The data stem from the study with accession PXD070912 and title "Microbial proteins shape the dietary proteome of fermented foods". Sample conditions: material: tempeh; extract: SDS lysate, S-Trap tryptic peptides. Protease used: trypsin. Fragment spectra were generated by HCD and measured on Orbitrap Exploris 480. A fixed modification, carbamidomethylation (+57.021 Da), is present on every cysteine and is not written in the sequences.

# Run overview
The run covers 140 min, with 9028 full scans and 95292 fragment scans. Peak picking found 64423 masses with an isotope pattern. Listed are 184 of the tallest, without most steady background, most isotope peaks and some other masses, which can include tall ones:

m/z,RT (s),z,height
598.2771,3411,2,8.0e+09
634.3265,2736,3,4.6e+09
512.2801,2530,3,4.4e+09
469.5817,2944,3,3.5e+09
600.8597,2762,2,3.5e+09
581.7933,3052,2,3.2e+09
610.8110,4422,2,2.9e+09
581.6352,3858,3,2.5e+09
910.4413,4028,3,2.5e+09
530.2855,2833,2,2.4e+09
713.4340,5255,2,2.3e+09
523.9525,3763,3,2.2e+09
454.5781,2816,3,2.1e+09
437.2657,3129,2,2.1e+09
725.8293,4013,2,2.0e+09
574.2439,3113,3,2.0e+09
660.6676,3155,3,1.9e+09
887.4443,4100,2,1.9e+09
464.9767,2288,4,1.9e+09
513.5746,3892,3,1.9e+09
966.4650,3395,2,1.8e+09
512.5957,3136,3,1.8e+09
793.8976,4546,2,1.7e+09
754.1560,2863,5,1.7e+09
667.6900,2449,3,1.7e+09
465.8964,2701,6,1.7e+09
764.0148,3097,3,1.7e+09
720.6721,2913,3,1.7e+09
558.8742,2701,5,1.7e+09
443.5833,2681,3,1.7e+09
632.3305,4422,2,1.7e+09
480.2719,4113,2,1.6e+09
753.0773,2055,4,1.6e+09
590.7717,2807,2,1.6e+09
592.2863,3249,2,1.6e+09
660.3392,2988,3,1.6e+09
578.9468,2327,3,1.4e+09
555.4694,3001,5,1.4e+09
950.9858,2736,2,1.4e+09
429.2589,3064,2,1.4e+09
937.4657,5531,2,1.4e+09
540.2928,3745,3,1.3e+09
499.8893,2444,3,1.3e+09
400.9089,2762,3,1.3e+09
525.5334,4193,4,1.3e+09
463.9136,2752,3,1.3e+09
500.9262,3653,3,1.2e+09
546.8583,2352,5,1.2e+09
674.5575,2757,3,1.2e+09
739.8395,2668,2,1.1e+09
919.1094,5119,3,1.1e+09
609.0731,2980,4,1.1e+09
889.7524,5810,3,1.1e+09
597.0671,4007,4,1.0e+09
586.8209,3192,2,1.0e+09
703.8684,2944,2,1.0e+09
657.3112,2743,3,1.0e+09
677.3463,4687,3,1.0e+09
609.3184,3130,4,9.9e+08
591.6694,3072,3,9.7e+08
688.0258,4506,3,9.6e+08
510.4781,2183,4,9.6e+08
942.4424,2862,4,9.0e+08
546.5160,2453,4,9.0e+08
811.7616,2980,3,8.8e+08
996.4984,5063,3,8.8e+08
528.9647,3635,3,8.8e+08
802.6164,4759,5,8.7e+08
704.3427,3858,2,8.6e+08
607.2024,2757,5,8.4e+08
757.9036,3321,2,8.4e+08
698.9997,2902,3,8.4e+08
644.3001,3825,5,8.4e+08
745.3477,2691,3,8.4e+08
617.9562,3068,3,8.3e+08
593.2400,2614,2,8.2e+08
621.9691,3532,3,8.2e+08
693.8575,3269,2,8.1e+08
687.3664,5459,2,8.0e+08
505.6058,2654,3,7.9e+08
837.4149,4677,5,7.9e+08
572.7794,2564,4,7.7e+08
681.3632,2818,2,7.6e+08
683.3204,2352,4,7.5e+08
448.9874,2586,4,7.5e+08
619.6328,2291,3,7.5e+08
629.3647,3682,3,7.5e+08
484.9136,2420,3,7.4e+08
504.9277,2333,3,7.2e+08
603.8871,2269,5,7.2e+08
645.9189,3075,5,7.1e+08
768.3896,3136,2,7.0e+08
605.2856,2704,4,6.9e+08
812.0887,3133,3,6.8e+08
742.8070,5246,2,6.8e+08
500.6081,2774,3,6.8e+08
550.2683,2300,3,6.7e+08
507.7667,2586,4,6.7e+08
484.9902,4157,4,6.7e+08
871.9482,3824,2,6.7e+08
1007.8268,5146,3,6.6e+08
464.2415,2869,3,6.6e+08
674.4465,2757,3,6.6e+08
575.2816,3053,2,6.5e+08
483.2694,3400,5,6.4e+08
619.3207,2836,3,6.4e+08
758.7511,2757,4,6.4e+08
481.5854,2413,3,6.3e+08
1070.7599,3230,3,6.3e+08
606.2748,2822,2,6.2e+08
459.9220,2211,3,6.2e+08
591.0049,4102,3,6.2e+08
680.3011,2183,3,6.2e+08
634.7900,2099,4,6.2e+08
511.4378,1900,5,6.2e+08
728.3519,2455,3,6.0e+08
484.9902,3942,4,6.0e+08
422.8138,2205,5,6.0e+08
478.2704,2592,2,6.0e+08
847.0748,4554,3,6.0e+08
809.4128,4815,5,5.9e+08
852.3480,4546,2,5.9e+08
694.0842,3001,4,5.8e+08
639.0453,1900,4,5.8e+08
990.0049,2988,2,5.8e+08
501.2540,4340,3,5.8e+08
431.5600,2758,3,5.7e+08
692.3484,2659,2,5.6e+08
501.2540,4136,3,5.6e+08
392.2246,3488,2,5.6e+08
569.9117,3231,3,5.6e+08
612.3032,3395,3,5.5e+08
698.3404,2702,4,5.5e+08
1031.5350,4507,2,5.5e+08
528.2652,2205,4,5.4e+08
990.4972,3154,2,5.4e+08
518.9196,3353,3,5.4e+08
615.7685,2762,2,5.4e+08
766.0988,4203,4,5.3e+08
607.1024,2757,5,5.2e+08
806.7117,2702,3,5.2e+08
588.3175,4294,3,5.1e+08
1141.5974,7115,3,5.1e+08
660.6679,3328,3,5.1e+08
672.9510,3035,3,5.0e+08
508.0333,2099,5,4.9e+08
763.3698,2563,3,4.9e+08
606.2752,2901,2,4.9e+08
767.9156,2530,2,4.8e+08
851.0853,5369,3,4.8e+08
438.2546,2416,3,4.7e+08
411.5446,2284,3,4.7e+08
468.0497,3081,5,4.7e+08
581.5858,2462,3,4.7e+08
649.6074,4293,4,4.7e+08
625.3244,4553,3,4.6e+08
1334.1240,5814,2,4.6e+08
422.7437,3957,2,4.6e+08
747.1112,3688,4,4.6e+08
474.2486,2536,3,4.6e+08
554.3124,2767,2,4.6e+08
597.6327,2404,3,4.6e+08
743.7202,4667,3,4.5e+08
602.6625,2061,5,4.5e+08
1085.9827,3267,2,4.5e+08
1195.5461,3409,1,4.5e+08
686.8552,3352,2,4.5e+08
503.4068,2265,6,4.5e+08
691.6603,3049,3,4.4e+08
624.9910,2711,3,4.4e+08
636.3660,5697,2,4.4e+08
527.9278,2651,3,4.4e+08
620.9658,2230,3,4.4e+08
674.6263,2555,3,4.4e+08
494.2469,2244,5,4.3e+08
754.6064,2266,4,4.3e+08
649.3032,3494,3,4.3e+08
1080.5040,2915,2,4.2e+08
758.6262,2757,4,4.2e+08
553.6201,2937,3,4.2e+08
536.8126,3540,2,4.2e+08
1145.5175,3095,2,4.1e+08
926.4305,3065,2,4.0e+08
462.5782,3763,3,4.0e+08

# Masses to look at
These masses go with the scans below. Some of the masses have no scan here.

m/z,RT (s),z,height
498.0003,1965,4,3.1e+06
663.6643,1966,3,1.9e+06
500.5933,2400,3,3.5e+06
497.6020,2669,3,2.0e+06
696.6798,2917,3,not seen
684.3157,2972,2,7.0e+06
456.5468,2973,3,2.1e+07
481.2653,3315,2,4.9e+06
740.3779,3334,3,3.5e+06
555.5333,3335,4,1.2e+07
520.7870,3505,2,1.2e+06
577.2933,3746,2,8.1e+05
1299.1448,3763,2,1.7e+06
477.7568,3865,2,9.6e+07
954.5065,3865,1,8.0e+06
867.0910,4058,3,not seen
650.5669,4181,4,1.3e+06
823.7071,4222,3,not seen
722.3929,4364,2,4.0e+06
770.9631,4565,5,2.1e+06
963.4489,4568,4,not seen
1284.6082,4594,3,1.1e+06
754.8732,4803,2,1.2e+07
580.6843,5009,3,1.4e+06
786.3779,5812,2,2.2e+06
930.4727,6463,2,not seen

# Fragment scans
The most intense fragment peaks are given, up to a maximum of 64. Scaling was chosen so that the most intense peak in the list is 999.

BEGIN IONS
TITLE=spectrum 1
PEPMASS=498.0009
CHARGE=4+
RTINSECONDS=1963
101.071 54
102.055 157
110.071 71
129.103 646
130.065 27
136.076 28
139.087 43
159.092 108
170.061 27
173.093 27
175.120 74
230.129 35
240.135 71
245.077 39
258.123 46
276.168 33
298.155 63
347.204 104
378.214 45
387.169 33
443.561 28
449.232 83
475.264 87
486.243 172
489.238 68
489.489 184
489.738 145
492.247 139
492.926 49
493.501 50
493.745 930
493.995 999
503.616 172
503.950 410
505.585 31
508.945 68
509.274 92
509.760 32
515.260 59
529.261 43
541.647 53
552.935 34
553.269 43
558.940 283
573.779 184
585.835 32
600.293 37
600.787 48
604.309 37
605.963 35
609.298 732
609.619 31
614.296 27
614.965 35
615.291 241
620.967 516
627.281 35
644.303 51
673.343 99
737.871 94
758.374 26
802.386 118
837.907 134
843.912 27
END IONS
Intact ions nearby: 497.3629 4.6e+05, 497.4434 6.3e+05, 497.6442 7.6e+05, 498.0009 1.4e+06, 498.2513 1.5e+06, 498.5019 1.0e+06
Labelled peaks: y1 +R 175.120; y2 +T 276.168; y3 +A 347.204; y4 +Q 475.264; y5 +E 604.309; y9++ 573.779; y10++ +A 609.298; y11++ +K 673.343; y11+++ 449.232; y12++ +E 737.871; y12+++ 492.247; y13++ +E 802.386; y14++ +A 837.907; y14+++ 558.940; y15+++ +W 620.967; b4 515.260; b5 +E 644.303; b12+++ 505.585; y10-H2O++ 600.293; y10-NH3++ 600.787; b2-NH3 298.155; b5-NH3 627.281; p-H2O++++ 493.501; p-NH3++++ 493.745; int(AT) 173.093; int(WA-CO) 230.129; int(WA) 258.123; int(WAE) 387.169; immonium Q 101.071; immonium E 102.055; immonium W 159.092; p-NH3++++ M+1 493.995
Top hit: KWAEEKAEREQEQATR
Match confidence: 0.99

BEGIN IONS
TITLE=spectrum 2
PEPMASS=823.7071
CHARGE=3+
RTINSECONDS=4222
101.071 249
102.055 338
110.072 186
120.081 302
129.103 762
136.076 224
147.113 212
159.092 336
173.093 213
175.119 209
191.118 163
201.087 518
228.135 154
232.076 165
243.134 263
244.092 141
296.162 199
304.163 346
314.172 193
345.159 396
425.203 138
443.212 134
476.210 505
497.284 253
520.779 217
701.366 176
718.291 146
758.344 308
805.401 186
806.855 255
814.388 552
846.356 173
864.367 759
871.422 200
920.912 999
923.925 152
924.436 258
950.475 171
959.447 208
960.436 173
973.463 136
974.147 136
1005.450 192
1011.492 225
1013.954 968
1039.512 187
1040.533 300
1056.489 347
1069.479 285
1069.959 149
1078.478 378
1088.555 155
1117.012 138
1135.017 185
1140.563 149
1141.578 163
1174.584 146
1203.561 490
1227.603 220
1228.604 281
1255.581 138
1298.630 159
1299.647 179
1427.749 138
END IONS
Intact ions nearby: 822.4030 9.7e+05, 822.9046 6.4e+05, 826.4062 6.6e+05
Labelled peaks: y1 +K 147.113; y8 1069.479; y10 +SV 1255.581; y13++ +DNQ 806.855; y14++ +D 864.367; y15++ +L 920.912; y16++ +W 1013.954; y17++ +E 1078.478; y18++ +L 1135.017; b2 +EA 201.087; b3 +L 314.172; b4 +E 443.212; y1-H2O 129.103; y16-NH3++ 1005.450; y17-NH3++ 1069.959; b3-H2O 296.162; b4-H2O 425.203; a1 102.055; a2 173.093; immonium Q 101.071; immonium Y 136.076; immonium W 159.092
Top hit: EALEWLDDNQSVEKEDYEEK
Match confidence: 0.90

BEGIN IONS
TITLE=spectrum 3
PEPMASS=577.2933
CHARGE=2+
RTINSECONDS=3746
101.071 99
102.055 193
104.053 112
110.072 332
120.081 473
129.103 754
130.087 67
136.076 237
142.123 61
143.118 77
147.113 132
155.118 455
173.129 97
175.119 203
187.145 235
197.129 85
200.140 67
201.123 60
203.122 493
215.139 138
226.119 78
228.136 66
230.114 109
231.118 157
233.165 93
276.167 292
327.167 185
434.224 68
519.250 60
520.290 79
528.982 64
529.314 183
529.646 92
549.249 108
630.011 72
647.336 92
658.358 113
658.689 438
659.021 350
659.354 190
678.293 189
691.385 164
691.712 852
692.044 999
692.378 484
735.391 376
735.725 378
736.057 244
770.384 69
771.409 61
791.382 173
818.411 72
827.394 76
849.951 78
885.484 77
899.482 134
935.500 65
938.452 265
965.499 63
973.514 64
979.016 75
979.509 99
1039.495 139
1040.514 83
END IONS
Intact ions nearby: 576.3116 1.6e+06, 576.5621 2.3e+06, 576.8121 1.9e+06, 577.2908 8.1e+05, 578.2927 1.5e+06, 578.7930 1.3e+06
Labelled peaks: nothing assigned
Top hit: unidentified
Seems to contain ions of: ITFLEDGETK, charge 2, m/z 576.79; its peaks: y1 147.113; b2 215.139; y4 434.224; y5 549.249; y6 678.293; y7 791.382; y8 938.452; y9 1039.495

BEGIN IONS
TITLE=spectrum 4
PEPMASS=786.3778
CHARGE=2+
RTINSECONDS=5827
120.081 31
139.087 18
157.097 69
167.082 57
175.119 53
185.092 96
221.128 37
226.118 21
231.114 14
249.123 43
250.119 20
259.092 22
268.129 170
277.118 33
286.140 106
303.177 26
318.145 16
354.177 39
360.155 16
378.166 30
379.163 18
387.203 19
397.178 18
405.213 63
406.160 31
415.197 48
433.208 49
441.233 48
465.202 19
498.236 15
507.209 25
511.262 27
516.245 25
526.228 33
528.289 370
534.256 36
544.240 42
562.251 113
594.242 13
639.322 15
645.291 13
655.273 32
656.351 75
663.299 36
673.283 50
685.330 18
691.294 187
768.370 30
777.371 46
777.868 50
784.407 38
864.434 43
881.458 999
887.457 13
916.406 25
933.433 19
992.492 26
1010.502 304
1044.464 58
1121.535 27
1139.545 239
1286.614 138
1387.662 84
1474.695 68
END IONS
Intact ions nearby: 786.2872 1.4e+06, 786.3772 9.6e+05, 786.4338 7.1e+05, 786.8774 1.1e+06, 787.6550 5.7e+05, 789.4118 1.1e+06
Labelled peaks: y1 +R 175.119; y2 +Q 303.177; y4 +PQ 528.289; y5 +Q 656.351; y6 +Q 784.407; y7 +P 881.458; y7++ 441.233; y8 +E 1010.502; y9 +E 1139.545; y10 +F 1286.614; y11 +T 1387.662; y12 +S 1474.695; b2 +PS 185.092; b3 +T 286.140; b4 +F 433.208; b5 +E 562.251; b6 +E 691.294; b8 +PQ 916.406; b9 +Q 1044.464; y4-NH3 511.262; y5-NH3 639.322; y7-NH3 864.434; y8-H2O 992.492; y9-H2O 1121.535; y11-H2O++ 685.330; b2-H2O 167.082; b3-H2O 268.129; b4-H2O 415.197; b5-H2O 544.240; b6-H2O 673.283; a2 157.097; a4 405.213; a5 534.256; a6 663.299; p-H2O++ 777.371; p-NH3++ 777.868; int(TF-CO) 221.128; int(PQ) 226.118; int(TF-H2O) 231.114; int(TF) 249.123; int(EE) 259.092; int(FE) 277.118; int(PQQ) 354.177; int(TFE-H2O) 360.155; int(TFE) 378.166; int(FEE) 406.160; int(STFE) 465.202; int(TFEE) 507.209; immonium F 120.081
Top hit: PSTFEEPQQPQQR
Match confidence: 0.99

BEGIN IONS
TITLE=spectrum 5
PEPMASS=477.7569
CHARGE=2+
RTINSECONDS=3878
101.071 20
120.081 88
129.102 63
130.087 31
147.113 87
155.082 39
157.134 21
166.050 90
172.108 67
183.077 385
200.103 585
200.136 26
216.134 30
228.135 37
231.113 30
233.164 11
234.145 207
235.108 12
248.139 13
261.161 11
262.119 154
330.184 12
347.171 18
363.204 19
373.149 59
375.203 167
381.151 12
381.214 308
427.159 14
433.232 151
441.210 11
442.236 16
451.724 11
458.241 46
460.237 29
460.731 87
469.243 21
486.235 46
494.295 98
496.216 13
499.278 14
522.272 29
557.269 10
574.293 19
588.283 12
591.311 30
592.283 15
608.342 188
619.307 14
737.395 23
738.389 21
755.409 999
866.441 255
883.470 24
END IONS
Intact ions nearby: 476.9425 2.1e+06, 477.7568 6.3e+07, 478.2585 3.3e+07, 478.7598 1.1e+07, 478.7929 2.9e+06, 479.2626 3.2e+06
Labelled peaks: y1 +K 147.113; y2 +S 234.145; y3 +F 381.214; y4 +I 494.295; y5 +N 608.342; y6 +F 755.409; y7 +Q 883.470; y7++ 442.236; b2 +AQ 200.103; b3 +F 347.171; b5 +NI 574.293; y1-H2O 129.102; y1-NH3 130.087; y2-H2O 216.134; y3-H2O 363.204; y5-NH3 591.311; y6-H2O 737.395; y6-NH3 738.389; y7-NH3 866.441; y7-H2O++ 433.232; b2-NH3 183.077; b5-NH3 557.269; a2 172.108; p-NH3++ 469.243; int(NI) 228.135; int(IF-CO) 233.164; int(FS) 235.108; int(IF) 261.161; int(FN) 262.119; int(FNI) 375.203; int(FNIF) 522.272; immonium Q 101.071; immonium F 120.081
Top hit: AQFNIFSK
Match confidence: 0.99

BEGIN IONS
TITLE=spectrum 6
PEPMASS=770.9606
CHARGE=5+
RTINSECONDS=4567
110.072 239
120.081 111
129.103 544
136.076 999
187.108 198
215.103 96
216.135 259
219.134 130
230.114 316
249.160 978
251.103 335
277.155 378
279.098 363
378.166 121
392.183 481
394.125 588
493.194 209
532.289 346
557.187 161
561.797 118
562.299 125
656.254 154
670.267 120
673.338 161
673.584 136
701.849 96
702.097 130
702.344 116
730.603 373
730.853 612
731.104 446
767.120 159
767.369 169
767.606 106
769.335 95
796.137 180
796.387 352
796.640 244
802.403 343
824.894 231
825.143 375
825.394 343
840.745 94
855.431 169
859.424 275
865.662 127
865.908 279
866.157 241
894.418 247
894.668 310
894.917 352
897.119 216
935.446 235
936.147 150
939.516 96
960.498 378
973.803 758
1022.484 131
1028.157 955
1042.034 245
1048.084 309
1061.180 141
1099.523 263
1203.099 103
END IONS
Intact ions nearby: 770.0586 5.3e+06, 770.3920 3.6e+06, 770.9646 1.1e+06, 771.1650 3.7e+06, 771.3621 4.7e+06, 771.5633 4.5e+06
Labelled peaks: y4 532.289; y22++ 1203.099; y22+++ 802.403; y24+++ +GN 859.424; y25+++ +L 897.119; y26+++ +D 935.446; y27+++ +N(+0.98) 973.803; y28+++ +Y 1028.157; y29+++ +V 1061.180; y30+++ +D 1099.523; b2 +IY 277.155; b3 +D 392.183; b5 +YD 670.267; b6 +V 769.335; a2 249.160; p-H2O^5 767.369; int(YDV) 378.166; int(DYD) 394.125; int(DYDV) 493.194; int(YDYD) 557.187; immonium H 110.072; immonium F 120.081; immonium Y 136.076
Top hit: IYDYDVYN(+0.98)DLGNPDHGENFARPILGGSSTHPYPR
Match confidence: 0.35
Other contenders: IYDYDVYNDLGN(+0.98)PDHGENFARPILGGSSTHPYPR (prob. 0.30); IYDYDVYNDLGNPDHGENFARPILGGSSTHPYPR isolated at M+1 (prob. 0.10); IYDYDVYNDLGNPDHGEN(+0.98)FARPILGGSSTHPYPR (prob. 0.05)

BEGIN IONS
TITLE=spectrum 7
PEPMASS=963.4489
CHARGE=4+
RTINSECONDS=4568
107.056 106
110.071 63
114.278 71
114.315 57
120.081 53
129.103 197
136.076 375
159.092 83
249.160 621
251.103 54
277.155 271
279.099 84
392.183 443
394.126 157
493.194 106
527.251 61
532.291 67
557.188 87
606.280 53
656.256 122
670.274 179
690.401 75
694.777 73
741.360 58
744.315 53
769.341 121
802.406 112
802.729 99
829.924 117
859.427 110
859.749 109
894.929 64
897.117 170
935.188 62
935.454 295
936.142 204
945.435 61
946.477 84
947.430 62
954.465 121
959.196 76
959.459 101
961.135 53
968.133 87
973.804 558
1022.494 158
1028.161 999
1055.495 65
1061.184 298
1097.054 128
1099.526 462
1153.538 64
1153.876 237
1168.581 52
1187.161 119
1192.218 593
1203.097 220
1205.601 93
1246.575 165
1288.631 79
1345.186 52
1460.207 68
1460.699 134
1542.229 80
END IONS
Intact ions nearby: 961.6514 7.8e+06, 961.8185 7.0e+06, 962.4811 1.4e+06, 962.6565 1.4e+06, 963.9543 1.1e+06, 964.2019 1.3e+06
Labelled peaks: y4 532.291; y20++ 1097.054; y22++ +PD 1203.097; y22+++ 802.406; y24++ +GN 1288.631; y24+++ 859.427; y25++ +L 1345.186; y25+++ 897.117; y26+++ +D 935.454; y27++ +N(+0.98) 1460.207; y27+++ 973.804; y28+++ +Y 1028.161; y29+++ +V 1061.184; y30+++ +D 1099.526; y31+++ +Y 1153.876; y32+++ +D 1192.218; y33+++ +Y 1246.575; y33++++ 935.188; b2 +IY 277.155; b3 +D 392.183; b5 +YD 670.274; b6 +V 769.341; a2 249.160; p-NH3++++ 959.196; int(YD-CO) 251.103; int(YD) 279.099; int(DYD) 394.126; int(DYDV) 493.194; int(YDYD) 557.188; immonium H 110.071; immonium F 120.081; immonium Y 136.076; y27++ M+1 1460.699
Top hit: IYDYDVYN(+0.98)DLGNPDHGENFARPILGGSSTHPYPR
Match confidence: 0.70
Other contenders: IYDYDVYNDLGNPDHGENFARPILGGSSTHPYPR isolated at M+1 (prob. 0.10); IYDYDVYNDLGN(+0.98)PDHGENFARPILGGSSTHPYPR (prob. 0.05)

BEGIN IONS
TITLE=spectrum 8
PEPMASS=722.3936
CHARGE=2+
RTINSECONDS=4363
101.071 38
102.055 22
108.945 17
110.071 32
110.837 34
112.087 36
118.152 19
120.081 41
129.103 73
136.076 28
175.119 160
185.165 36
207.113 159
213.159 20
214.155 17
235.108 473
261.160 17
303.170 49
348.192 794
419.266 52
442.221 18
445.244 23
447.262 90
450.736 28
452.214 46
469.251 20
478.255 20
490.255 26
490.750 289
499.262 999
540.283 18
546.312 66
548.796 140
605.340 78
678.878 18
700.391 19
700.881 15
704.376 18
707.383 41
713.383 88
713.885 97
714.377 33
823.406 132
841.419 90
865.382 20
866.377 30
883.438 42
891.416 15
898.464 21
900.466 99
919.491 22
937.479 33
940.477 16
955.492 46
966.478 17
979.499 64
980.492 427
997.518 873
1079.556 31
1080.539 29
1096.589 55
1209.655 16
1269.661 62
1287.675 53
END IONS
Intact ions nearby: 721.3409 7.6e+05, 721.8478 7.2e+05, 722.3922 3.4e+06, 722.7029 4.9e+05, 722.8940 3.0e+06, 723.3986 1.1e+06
Labelled peaks: y1 +R 175.119; y4 +SQR 546.312; y7 +PQE 900.466; y7++ 450.736; y8 +P 997.518; y8++ 499.262; y9 +V 1096.589; y9++ 548.796; y10++ +L 605.340; y11++ +F 678.878; b2 +SF 235.108; b3 +L 348.192; b4 +V 447.262; b8 898.464; b11 +SQR 1269.661; y7-NH3 883.438; y7-NH3++ 442.221; y8-H2O 979.499; y8-NH3 980.492; y8-H2O++ 490.255; y8-NH3++ 490.750; y9-NH3 1079.556; y9-NH3++ 540.283; a2 207.113; a4 419.266; p-H2O++ 713.383; int(LV-CO) 185.165; int(LV) 213.159; int(FL) 261.160; int(PPQE) 452.214; immonium Q 101.071; immonium E 102.055; immonium R-NH3 112.087; immonium F 120.081; p-H2O++ M+1 713.885
Top hit: SFLVPPQESQRR
Match confidence: 0.99

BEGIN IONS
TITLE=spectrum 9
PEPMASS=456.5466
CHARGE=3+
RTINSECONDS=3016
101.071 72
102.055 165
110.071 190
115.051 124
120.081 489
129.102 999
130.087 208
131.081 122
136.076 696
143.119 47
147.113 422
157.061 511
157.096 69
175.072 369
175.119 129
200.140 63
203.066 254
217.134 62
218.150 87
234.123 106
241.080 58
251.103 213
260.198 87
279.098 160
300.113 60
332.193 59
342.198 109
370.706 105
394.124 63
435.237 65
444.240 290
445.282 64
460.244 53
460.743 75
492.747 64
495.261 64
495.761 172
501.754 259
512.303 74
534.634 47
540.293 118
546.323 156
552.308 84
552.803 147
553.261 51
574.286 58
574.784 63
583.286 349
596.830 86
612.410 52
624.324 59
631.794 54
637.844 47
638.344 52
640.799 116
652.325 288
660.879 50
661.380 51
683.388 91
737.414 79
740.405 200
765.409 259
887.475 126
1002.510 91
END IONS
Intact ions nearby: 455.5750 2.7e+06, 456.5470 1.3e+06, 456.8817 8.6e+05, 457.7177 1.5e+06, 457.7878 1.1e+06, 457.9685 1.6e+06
Labelled peaks: y1 +K 147.113; y2 +A 218.150; y3 +N 332.193; y4 +L 445.282; y5 +T 546.323; y6 +H 683.388; y6++ 342.198; y7 +G 740.405; y7++ 370.706; y8 +F 887.475; y8++ 444.240; y9 +D 1002.510; y9++ 501.754; y10++ +Y 583.286; y11++ +D 640.799; b2 +SD 203.066; y1-H2O 129.102; y1-NH3 130.087; y2-H2O 200.140; y8-H2O++ 435.237; y9-H2O++ 492.747; y10-H2O++ 574.286; y11-H2O++ 631.794; a2 175.072; int(DY-CO) 251.103; int(DY) 279.098; int(DYD) 394.124; immonium H 110.071; immonium F 120.081; immonium Y 136.076; y10-H2O++ M+1 574.784
Top hit: SDYDFGHTLNAK
Match confidence: 0.99

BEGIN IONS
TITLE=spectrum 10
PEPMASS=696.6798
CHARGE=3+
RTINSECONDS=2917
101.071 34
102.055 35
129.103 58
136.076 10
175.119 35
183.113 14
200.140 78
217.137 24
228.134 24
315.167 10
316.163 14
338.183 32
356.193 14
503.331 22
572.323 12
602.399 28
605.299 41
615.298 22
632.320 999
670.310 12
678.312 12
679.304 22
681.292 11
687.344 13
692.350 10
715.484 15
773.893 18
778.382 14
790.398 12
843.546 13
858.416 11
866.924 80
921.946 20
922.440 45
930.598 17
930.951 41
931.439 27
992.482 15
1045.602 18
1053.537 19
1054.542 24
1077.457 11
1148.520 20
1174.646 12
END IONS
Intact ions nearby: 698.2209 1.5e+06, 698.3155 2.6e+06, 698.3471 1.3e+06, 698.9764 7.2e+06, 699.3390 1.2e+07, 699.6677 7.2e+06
Labelled peaks: y1 +R 175.119; b6 687.344; b6-NH3 670.310; immonium Y 136.076
Top hit: KMDPKSDAGIFLGYSTNSR isolated at M+1
Match confidence: 0.55
Other contenders: AGVQFDLIYDSIFQRCR (prob. 0.10)
More than one peptide fits the precursor and some of the fragments.

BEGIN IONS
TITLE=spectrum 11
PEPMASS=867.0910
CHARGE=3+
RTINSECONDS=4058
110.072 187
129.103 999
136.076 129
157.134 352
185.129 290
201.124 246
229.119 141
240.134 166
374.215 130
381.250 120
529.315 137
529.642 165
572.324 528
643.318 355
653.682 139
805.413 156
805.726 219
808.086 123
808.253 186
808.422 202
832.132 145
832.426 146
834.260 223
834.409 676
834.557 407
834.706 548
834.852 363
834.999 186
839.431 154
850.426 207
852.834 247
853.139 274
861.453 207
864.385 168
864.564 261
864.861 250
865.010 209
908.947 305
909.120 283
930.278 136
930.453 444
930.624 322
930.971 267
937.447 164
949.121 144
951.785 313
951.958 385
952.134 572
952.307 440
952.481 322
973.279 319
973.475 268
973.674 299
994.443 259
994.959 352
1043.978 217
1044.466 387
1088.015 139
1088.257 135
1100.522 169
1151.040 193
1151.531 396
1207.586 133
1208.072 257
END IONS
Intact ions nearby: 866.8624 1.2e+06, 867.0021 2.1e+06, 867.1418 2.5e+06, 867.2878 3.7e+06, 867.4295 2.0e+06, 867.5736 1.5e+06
Labelled peaks: y3 +AQR 374.215; y6 +PGD 643.318; y17++ 994.443; y18++ +V 1043.978; y19++ +L 1100.522; y20++ +T 1151.040; y21++ +L 1207.586; b2 +AI 185.129; b4-H2O 381.250; a2 157.134; immonium H 110.072; immonium Y 136.076
Top hit: AILTLVN(+0.98)NDDRDSYNLHPGDAQR isolated at M+1
Match confidence: 0.30
Other contenders: AILTLVNN(+0.98)DDRDSYNLHPGDAQR isolated at M+1 (prob. 0.15)

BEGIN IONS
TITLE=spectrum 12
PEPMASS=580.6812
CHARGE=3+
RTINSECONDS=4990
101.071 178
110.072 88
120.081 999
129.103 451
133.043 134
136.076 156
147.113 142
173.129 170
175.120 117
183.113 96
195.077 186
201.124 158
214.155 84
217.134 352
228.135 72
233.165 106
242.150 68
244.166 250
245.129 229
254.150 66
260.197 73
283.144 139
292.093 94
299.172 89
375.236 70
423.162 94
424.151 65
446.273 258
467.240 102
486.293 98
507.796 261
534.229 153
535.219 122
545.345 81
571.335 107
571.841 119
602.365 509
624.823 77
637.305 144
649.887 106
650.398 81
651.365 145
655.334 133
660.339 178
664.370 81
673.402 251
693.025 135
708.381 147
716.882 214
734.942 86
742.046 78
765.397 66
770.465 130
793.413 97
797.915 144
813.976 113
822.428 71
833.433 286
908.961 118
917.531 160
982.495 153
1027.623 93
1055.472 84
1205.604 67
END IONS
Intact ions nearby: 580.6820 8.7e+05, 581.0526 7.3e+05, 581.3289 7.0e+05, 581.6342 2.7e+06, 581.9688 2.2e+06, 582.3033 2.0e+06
Labelled peaks: y1 +K 147.113; y2 +P 244.166; y9 1027.623; y12++ +ASI 649.887; y14++ +GI 734.942; y15++ +A 770.465; y16++ +S 813.976; b2 +LS 201.124; y1-H2O 129.103; b2-H2O 183.113; b3-H2O 254.150; a2 173.129
Top hit: LSAGIASILENKLSVPK
Match confidence: 0.90
Apparently also in the isolation window: RFYLAGNQEQEFLK, charge 3, m/z 581.63; its peaks: y2 260.197; b3 467.240; b5 651.365; y5 664.370; b6 708.381; y6 793.413; b7 822.428

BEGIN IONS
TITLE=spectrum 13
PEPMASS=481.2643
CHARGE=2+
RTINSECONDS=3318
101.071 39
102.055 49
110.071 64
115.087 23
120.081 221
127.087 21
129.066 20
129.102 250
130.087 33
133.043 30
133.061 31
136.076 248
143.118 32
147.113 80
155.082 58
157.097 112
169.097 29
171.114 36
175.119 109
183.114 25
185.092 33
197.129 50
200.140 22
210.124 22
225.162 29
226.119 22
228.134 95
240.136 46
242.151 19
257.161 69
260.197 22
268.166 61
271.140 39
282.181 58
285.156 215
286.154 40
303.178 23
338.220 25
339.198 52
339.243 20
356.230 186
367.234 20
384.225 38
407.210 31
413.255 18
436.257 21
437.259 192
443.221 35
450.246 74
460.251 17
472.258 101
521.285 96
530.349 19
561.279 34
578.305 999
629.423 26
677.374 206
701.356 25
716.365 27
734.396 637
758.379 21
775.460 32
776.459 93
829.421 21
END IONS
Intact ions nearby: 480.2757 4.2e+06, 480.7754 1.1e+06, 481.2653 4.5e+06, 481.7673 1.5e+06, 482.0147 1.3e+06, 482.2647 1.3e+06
Labelled peaks: y1 +R 175.119; y2 +Q 303.178; y3 +F 450.246; y4 +A 521.285; y5 +G 578.305; y6 +V 677.374; y7 +G 734.396; b3 +GGL 228.134; b4 +G 285.156; b5 +V 384.225; y2-NH3 286.154; y5-NH3 561.279; b3-H2O 210.124; a3 200.140; a4 257.161; a5 356.230; p-H2O++ 472.258; int(GA) 129.066; int(GV-CO) 129.102; int(GL-CO) 143.118; int(GV) 157.097; int(GL) 171.114; immonium Q 101.071; immonium F 120.081
Top hit: GGLGVGAFQR
Match confidence: 0.99

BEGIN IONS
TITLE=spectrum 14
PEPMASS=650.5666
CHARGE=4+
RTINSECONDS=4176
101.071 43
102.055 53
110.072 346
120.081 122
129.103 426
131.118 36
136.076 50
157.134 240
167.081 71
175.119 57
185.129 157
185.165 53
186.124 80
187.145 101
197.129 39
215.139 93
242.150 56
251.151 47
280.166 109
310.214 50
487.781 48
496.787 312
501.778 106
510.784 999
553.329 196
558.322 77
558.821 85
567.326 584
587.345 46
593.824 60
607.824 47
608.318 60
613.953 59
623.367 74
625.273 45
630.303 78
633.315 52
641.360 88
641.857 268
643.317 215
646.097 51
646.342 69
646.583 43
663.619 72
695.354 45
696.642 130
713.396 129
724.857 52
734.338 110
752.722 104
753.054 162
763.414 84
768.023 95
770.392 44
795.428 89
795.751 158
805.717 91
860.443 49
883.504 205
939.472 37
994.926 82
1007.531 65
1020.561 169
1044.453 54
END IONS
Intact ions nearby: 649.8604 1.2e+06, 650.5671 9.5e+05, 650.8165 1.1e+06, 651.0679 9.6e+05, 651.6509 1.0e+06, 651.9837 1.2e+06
Labelled peaks: y1 +R 175.119; y6 643.317; y16+++ 625.273; y17++ +N(+0.98) 994.926; y17+++ 663.619; y18++ +V 1044.453; y18+++ 696.642; y19+++ +L 734.338; y20+++ +T 768.023; y21+++ +L 805.717; b2 +AI 185.129; a2 157.134; immonium Q 101.071; immonium H 110.072; immonium Y 136.076
Top hit: AILTLVN(+0.98)NDDRDSYN(+0.98)LHPGDAQR
Match confidence: 0.25
Other contenders: AILTLVN(+0.98)N(+0.98)DDRDSYNLHPGDAQR (prob. 0.25); AILTLVNN(+0.98)DDRDSYN(+0.98)LHPGDAQR (prob. 0.20)
Localization is not certain.

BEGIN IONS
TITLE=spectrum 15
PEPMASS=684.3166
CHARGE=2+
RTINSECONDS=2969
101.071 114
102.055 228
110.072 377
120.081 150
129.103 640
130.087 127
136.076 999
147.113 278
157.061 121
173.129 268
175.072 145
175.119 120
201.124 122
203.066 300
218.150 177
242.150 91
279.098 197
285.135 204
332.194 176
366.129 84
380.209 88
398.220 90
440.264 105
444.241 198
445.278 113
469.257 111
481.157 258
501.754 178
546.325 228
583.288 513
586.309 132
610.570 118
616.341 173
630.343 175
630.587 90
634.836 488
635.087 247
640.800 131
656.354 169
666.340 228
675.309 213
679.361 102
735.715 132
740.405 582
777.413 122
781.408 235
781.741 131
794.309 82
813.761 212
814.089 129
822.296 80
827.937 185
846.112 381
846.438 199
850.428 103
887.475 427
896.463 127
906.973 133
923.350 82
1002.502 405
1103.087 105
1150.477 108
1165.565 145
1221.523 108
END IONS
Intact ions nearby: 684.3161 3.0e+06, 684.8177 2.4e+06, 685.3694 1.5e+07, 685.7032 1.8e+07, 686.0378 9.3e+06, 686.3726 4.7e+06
The same neutral mass as scan 9, in a different charge state. Shared peaks include that scan's y5, y7, y8, y8++, y9, y9++, y10++ and y11++.
Labelled peaks: y1 +K 147.113; y2 +A 218.150; y3 +N 332.194; y4 +L 445.278; y5 +T 546.325; y7 +GH 740.405; y8 +F 887.475; y8++ 444.241; y9 +D 1002.502; y9++ 501.754; y10 +Y 1165.565; y10++ 583.288; y11++ +D 640.800; b2 +SD 203.066; b3 +Y 366.129; b4 +D 481.157; b8 923.350; b10 +LN 1150.477; b11 +A 1221.523; y1-H2O 129.103; y1-NH3 130.087; y2-NH3 201.124; a2 175.072; p-H2O++ 675.309; int(DY) 279.098; immonium H 110.072; immonium F 120.081; immonium Y 136.076
Top hit: SDYDFGHTLNAK
Match confidence: 0.99

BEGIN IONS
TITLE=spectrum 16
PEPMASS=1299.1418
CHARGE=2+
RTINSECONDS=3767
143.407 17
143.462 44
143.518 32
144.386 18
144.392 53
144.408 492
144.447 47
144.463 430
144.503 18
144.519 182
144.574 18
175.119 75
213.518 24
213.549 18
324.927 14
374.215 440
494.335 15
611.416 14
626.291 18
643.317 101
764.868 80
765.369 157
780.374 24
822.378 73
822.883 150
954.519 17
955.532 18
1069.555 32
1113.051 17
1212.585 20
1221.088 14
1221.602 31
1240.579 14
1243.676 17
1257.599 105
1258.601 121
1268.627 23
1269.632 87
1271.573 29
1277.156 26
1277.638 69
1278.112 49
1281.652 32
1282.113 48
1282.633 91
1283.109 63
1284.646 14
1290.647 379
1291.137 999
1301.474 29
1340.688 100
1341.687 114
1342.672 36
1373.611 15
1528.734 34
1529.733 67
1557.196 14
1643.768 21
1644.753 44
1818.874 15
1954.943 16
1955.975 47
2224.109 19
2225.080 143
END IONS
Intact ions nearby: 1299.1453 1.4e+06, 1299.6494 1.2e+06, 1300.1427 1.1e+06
Labelled peaks: y1 +R 175.119; y3 +AQ 374.215; y6 +PGD 643.317; y7 +H 780.374; y11 1257.599; y13 +RD 1528.734; y13++ 764.868; y14 +D 1643.768; y14++ 822.378; b6 611.416; b9 +NND 954.519; b10 +D 1069.555; b12 +RD 1340.688; b17 1954.943; y6-NH3 626.291; y11-NH3 1240.579; b5-H2O 494.335; p-NH3++ 1290.647; y11 M+1 1258.601; p-NH3++ M+1 1291.137; b12 M+1 1341.687
Top hit: AILTLVNNDDRDSYNLHPGDAQR
Match confidence: 0.90

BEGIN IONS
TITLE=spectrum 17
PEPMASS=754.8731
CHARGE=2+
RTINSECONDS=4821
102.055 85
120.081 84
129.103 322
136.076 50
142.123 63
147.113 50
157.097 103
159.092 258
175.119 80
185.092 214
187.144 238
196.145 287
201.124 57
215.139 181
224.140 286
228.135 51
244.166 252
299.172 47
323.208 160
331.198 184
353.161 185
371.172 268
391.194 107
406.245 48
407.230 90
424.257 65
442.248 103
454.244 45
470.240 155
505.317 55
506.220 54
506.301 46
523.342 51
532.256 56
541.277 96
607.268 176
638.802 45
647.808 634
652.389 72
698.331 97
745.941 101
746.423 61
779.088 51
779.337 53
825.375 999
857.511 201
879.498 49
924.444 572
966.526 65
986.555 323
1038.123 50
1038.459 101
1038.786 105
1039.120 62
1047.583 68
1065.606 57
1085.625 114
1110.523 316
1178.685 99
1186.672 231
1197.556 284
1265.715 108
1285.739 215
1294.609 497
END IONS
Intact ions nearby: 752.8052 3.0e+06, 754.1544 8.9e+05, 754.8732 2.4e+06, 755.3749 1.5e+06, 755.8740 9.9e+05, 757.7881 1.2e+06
Labelled peaks: y1 +R 175.119; y3 +SE 391.194; y4 +D 506.220; y5 +T 607.268; y7 +AF 825.375; y8 +V 924.444; y9 +W 1110.523; y10 +S 1197.556; y11 +P 1294.609; y11++ 647.808; y12++ +T 698.331; b2 +IT 215.139; y11-H2O++ 638.802; a2 187.144; int(PS-CO) 157.097; int(PS) 185.092; int(PSW-H2O) 353.161; int(PSW) 371.172; int(PSWV) 470.240; int(PSWVA) 541.277; immonium E 102.055; immonium F 120.081; immonium W 159.092
Top hit: ITPSWVAFTDSER
Match confidence: 0.99

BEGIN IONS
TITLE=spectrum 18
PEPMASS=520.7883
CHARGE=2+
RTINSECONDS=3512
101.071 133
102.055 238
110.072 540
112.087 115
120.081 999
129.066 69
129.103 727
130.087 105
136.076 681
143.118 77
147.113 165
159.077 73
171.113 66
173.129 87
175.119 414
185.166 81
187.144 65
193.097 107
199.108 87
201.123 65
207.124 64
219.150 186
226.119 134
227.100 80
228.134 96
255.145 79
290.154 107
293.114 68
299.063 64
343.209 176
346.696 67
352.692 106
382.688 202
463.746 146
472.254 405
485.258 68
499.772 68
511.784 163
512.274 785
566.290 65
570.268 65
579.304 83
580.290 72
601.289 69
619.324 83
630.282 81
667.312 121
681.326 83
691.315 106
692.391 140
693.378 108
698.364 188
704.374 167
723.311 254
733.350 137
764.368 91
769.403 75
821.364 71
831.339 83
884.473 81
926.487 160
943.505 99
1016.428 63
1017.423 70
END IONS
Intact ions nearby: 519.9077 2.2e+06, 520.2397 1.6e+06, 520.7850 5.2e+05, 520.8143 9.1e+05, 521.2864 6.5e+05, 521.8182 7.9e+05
Labelled peaks: y1 +R 175.119; y3 +AP 343.209; y4 +E 472.254; y5 +F 619.324; y8 +PAR 943.505; b6 698.364; b7 +A 769.403; y2-NH3 255.145; y8-NH3 926.487; y8-NH3++ 463.746; b6-NH3 681.326; p-H2O++ 511.784; p-NH3++ 512.274; immonium E 102.055; immonium R-NH3 112.087; immonium F 120.081
Top hit: PPARFEAPR
Match confidence: 0.99

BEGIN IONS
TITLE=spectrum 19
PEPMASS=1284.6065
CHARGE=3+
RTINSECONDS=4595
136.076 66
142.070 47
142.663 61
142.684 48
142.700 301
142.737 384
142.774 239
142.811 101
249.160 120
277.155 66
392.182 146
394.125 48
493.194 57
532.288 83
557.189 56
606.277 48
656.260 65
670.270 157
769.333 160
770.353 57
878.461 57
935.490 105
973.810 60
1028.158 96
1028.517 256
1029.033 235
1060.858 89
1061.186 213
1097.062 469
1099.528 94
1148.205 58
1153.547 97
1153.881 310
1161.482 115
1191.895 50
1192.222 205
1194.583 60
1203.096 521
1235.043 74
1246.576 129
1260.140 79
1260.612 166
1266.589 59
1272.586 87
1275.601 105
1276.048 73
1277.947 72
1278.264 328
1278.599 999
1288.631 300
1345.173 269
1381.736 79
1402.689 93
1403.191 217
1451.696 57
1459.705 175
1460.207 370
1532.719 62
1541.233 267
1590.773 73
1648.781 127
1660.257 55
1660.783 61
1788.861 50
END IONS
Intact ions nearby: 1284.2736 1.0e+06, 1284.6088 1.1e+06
Labelled peaks: y4 532.288; y13 1381.736; y16++ +FAR 878.461; y17++ +N 935.490; y19++ +GE 1028.517; y20++ +H 1097.062; y22++ +PD 1203.096; y24++ +GN 1288.631; y25++ +L 1345.173; y26++ +D 1402.689; y27++ +N 1459.705; y28++ +Y 1541.233; y29++ +V 1590.773; y31+++ +YD 1153.547; y32+++ +D 1191.895; b2 +IY 277.155; b3 +D 392.182; b5 +YD 670.270; b6 +V 769.333; b9 +YND 1161.482; b21++ 1235.043; y22-NH3++ 1194.583; y28-NH3++ 1532.719; a2 249.160; p-H2O+++ 1277.947; p-NH3+++ 1278.264; int(DYD) 394.125; int(DYDV) 493.194; int(YDYD) 557.189; immonium Y 136.076; y31+++ M+1 1153.881; y32+++ M+1 1192.222; p-NH3+++ M+1 1278.599; y26++ M+1 1403.191; y27++ M+1 1460.207
Top hit: IYDYDVYNDLGNPDHGENFARPILGGSSTHPYPR isolated at M+2
Match confidence: 0.90

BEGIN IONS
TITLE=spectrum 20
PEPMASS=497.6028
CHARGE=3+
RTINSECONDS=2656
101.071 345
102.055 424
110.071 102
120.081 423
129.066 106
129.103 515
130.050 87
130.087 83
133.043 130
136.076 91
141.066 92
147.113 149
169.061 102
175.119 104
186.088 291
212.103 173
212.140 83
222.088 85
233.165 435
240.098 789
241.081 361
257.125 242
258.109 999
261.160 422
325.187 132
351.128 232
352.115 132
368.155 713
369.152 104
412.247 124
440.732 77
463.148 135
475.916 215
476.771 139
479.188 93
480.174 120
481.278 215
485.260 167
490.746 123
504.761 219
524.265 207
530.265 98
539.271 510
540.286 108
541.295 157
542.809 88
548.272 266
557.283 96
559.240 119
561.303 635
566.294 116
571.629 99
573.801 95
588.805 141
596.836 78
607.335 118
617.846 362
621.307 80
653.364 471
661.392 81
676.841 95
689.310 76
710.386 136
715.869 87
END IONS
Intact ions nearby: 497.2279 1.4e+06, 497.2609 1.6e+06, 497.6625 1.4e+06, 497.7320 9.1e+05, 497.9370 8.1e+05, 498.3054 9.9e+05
Labelled peaks: y1 +R 175.119; y6++ 440.732; y7++ +Q 504.761; y8++ +I 561.303; y9++ +L 617.846; y10++ +A 653.364; y11++ +N 710.386; b2 +AN 186.088; b3 +A 257.125; b2-NH3 169.061; b3-NH3 240.098; immonium Q 101.071; immonium E 102.055; immonium H 110.071
Top hit: ANALIQHEWRPR
Match confidence: 0.99

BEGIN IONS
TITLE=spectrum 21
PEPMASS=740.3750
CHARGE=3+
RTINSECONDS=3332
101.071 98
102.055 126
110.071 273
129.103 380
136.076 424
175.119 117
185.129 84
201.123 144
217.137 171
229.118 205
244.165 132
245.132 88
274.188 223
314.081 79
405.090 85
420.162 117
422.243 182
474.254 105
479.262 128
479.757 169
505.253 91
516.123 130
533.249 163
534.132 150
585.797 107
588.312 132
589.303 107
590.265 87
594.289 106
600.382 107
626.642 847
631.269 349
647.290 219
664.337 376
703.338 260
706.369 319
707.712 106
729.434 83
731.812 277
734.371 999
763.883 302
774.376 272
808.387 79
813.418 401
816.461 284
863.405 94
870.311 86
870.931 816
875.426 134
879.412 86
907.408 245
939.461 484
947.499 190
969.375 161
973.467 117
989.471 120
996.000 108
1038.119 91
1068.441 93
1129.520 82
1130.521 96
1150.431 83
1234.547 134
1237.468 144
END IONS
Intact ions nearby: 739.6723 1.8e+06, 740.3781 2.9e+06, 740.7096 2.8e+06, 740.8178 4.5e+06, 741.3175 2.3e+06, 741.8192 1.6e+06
Labelled peaks: y1 +R 175.119; y2 +V 274.188; y8++ 422.243; y9++ +D 479.757; y11++ +PD 585.797; y13++ +IQ 706.369; y14++ +D 763.883; y15++ +V 813.418; y16++ +D 870.931; y17++ +H 939.461; y17+++ 626.642; y18++ +I 996.000; y18+++ 664.337; b2 +EV 229.118; b4 +IH 479.262; b5 +D 594.289; b7 +VD 808.387; b18++ 973.467; a1 102.055; a2 201.123; p-H2O+++ 734.371; immonium Q 101.071; immonium H 110.071
Top hit: EVIHDVDIQPDDAAAAREVR
Match confidence: 0.99

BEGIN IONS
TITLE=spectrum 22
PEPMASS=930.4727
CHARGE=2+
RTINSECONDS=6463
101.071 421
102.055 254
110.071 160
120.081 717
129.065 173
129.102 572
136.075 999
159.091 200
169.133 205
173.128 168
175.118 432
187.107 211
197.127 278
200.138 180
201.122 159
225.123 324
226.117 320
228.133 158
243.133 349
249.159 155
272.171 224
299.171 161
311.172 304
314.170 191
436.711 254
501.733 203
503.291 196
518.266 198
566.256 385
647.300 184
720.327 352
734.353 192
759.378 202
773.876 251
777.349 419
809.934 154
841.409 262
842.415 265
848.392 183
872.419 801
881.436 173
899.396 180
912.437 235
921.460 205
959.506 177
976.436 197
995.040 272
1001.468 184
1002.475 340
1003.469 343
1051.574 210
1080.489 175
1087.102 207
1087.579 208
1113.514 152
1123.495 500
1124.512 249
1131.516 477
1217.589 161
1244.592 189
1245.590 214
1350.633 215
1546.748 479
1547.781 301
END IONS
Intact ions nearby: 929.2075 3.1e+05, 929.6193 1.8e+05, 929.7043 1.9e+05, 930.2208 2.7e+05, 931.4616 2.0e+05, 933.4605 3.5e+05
Labelled peaks: y1 +R 175.118; y2 +P 272.171; y13 1217.589; b2 +LS 201.122; b9 872.419; b13 1244.592; a2 173.128; p-H2O++ 921.460; immonium E 102.055; b13 M+1 1245.590
Top hit: LSELEAAASAVSDGSSLPR
Match confidence: 0.25

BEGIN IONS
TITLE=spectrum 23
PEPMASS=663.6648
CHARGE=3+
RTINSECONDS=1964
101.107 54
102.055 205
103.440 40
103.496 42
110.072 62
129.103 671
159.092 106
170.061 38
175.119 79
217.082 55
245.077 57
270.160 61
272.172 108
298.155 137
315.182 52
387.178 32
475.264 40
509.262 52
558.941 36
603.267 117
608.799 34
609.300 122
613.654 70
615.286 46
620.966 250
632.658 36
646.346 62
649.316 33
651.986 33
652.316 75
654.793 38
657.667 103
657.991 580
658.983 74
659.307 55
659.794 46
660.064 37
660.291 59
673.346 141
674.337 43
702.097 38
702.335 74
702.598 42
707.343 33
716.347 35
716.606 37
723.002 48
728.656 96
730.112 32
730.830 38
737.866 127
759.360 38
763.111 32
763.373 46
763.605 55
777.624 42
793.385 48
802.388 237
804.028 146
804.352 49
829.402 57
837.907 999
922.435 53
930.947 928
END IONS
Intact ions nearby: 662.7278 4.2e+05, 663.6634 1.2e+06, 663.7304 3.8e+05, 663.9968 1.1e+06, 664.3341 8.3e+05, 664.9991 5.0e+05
Same neutral mass as scan 1, in a different charge state and at about the same time. The peaks in common include that scan's y4, y10++, y11++, y12++, y13++, y14++, y14+++ and y15+++.
Labelled peaks: y1 +R 175.119; y4 +QAT 475.264; y8++ 509.262; y10++ +AE 609.300; y11++ +K 673.346; y12++ +E 737.866; y13++ +E 802.388; y14++ +A 837.907; y14+++ 558.941; y15++ +W 930.947; y15+++ 620.966; b2 +KW 315.182; y13-H2O++ 793.385; y15-NH3++ 922.435; b2-NH3 298.155; a1 101.107; p-H2O+++ 657.667; p-NH3+++ 657.991; immonium E 102.055; immonium W 159.092
Top hit: KWAEEKAEREQEQATR
Match confidence: 0.99

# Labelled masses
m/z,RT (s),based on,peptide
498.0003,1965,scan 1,KWAEEKAEREQEQATR
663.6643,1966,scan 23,KWAEEKAEREQEQATR
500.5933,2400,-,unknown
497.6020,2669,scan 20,ANALIQHEWRPR
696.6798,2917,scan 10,KMDPKSDAGIFLGYSTNSR isolated at M+1 (uncertain)
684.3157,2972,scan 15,SDYDFGHTLNAK
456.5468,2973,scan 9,SDYDFGHTLNAK
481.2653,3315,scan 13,GGLGVGAFQR
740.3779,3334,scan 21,EVIHDVDIQPDDAAAAREVR
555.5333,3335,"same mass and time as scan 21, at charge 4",EVIHDVDIQPDDAAAAREVR
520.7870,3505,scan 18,PPARFEAPR
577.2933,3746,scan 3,unknown
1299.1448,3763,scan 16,AILTLVNNDDRDSYNLHPGDAQR
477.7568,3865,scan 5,AQFNIFSK
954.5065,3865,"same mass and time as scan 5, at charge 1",AQFNIFSK
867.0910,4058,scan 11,AILTLVN(+0.98)NDDRDSYNLHPGDAQR isolated at M+1 (only a guess)
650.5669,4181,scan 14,AILTLVN(+0.98)NDDRDSYN(+0.98)LHPGDAQR (only a guess)
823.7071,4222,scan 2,EALEWLDDNQSVEKEDYEEK
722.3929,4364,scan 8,SFLVPPQESQRR
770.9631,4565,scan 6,IYDYDVYN(+0.98)DLGNPDHGENFARPILGGSSTHPYPR (modification uncertain)
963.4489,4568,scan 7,IYDYDVYN(+0.98)DLGNPDHGENFARPILGGSSTHPYPR (modification uncertain)
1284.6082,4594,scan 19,IYDYDVYNDLGNPDHGENFARPILGGSSTHPYPR isolated at M+2
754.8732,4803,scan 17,ITPSWVAFTDSER
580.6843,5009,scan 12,LSAGIASILENKLSVPK
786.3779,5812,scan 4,PSTFEEPQQPQQR
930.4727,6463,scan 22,LSELEAAASAVSDGSSLPR (only a guess)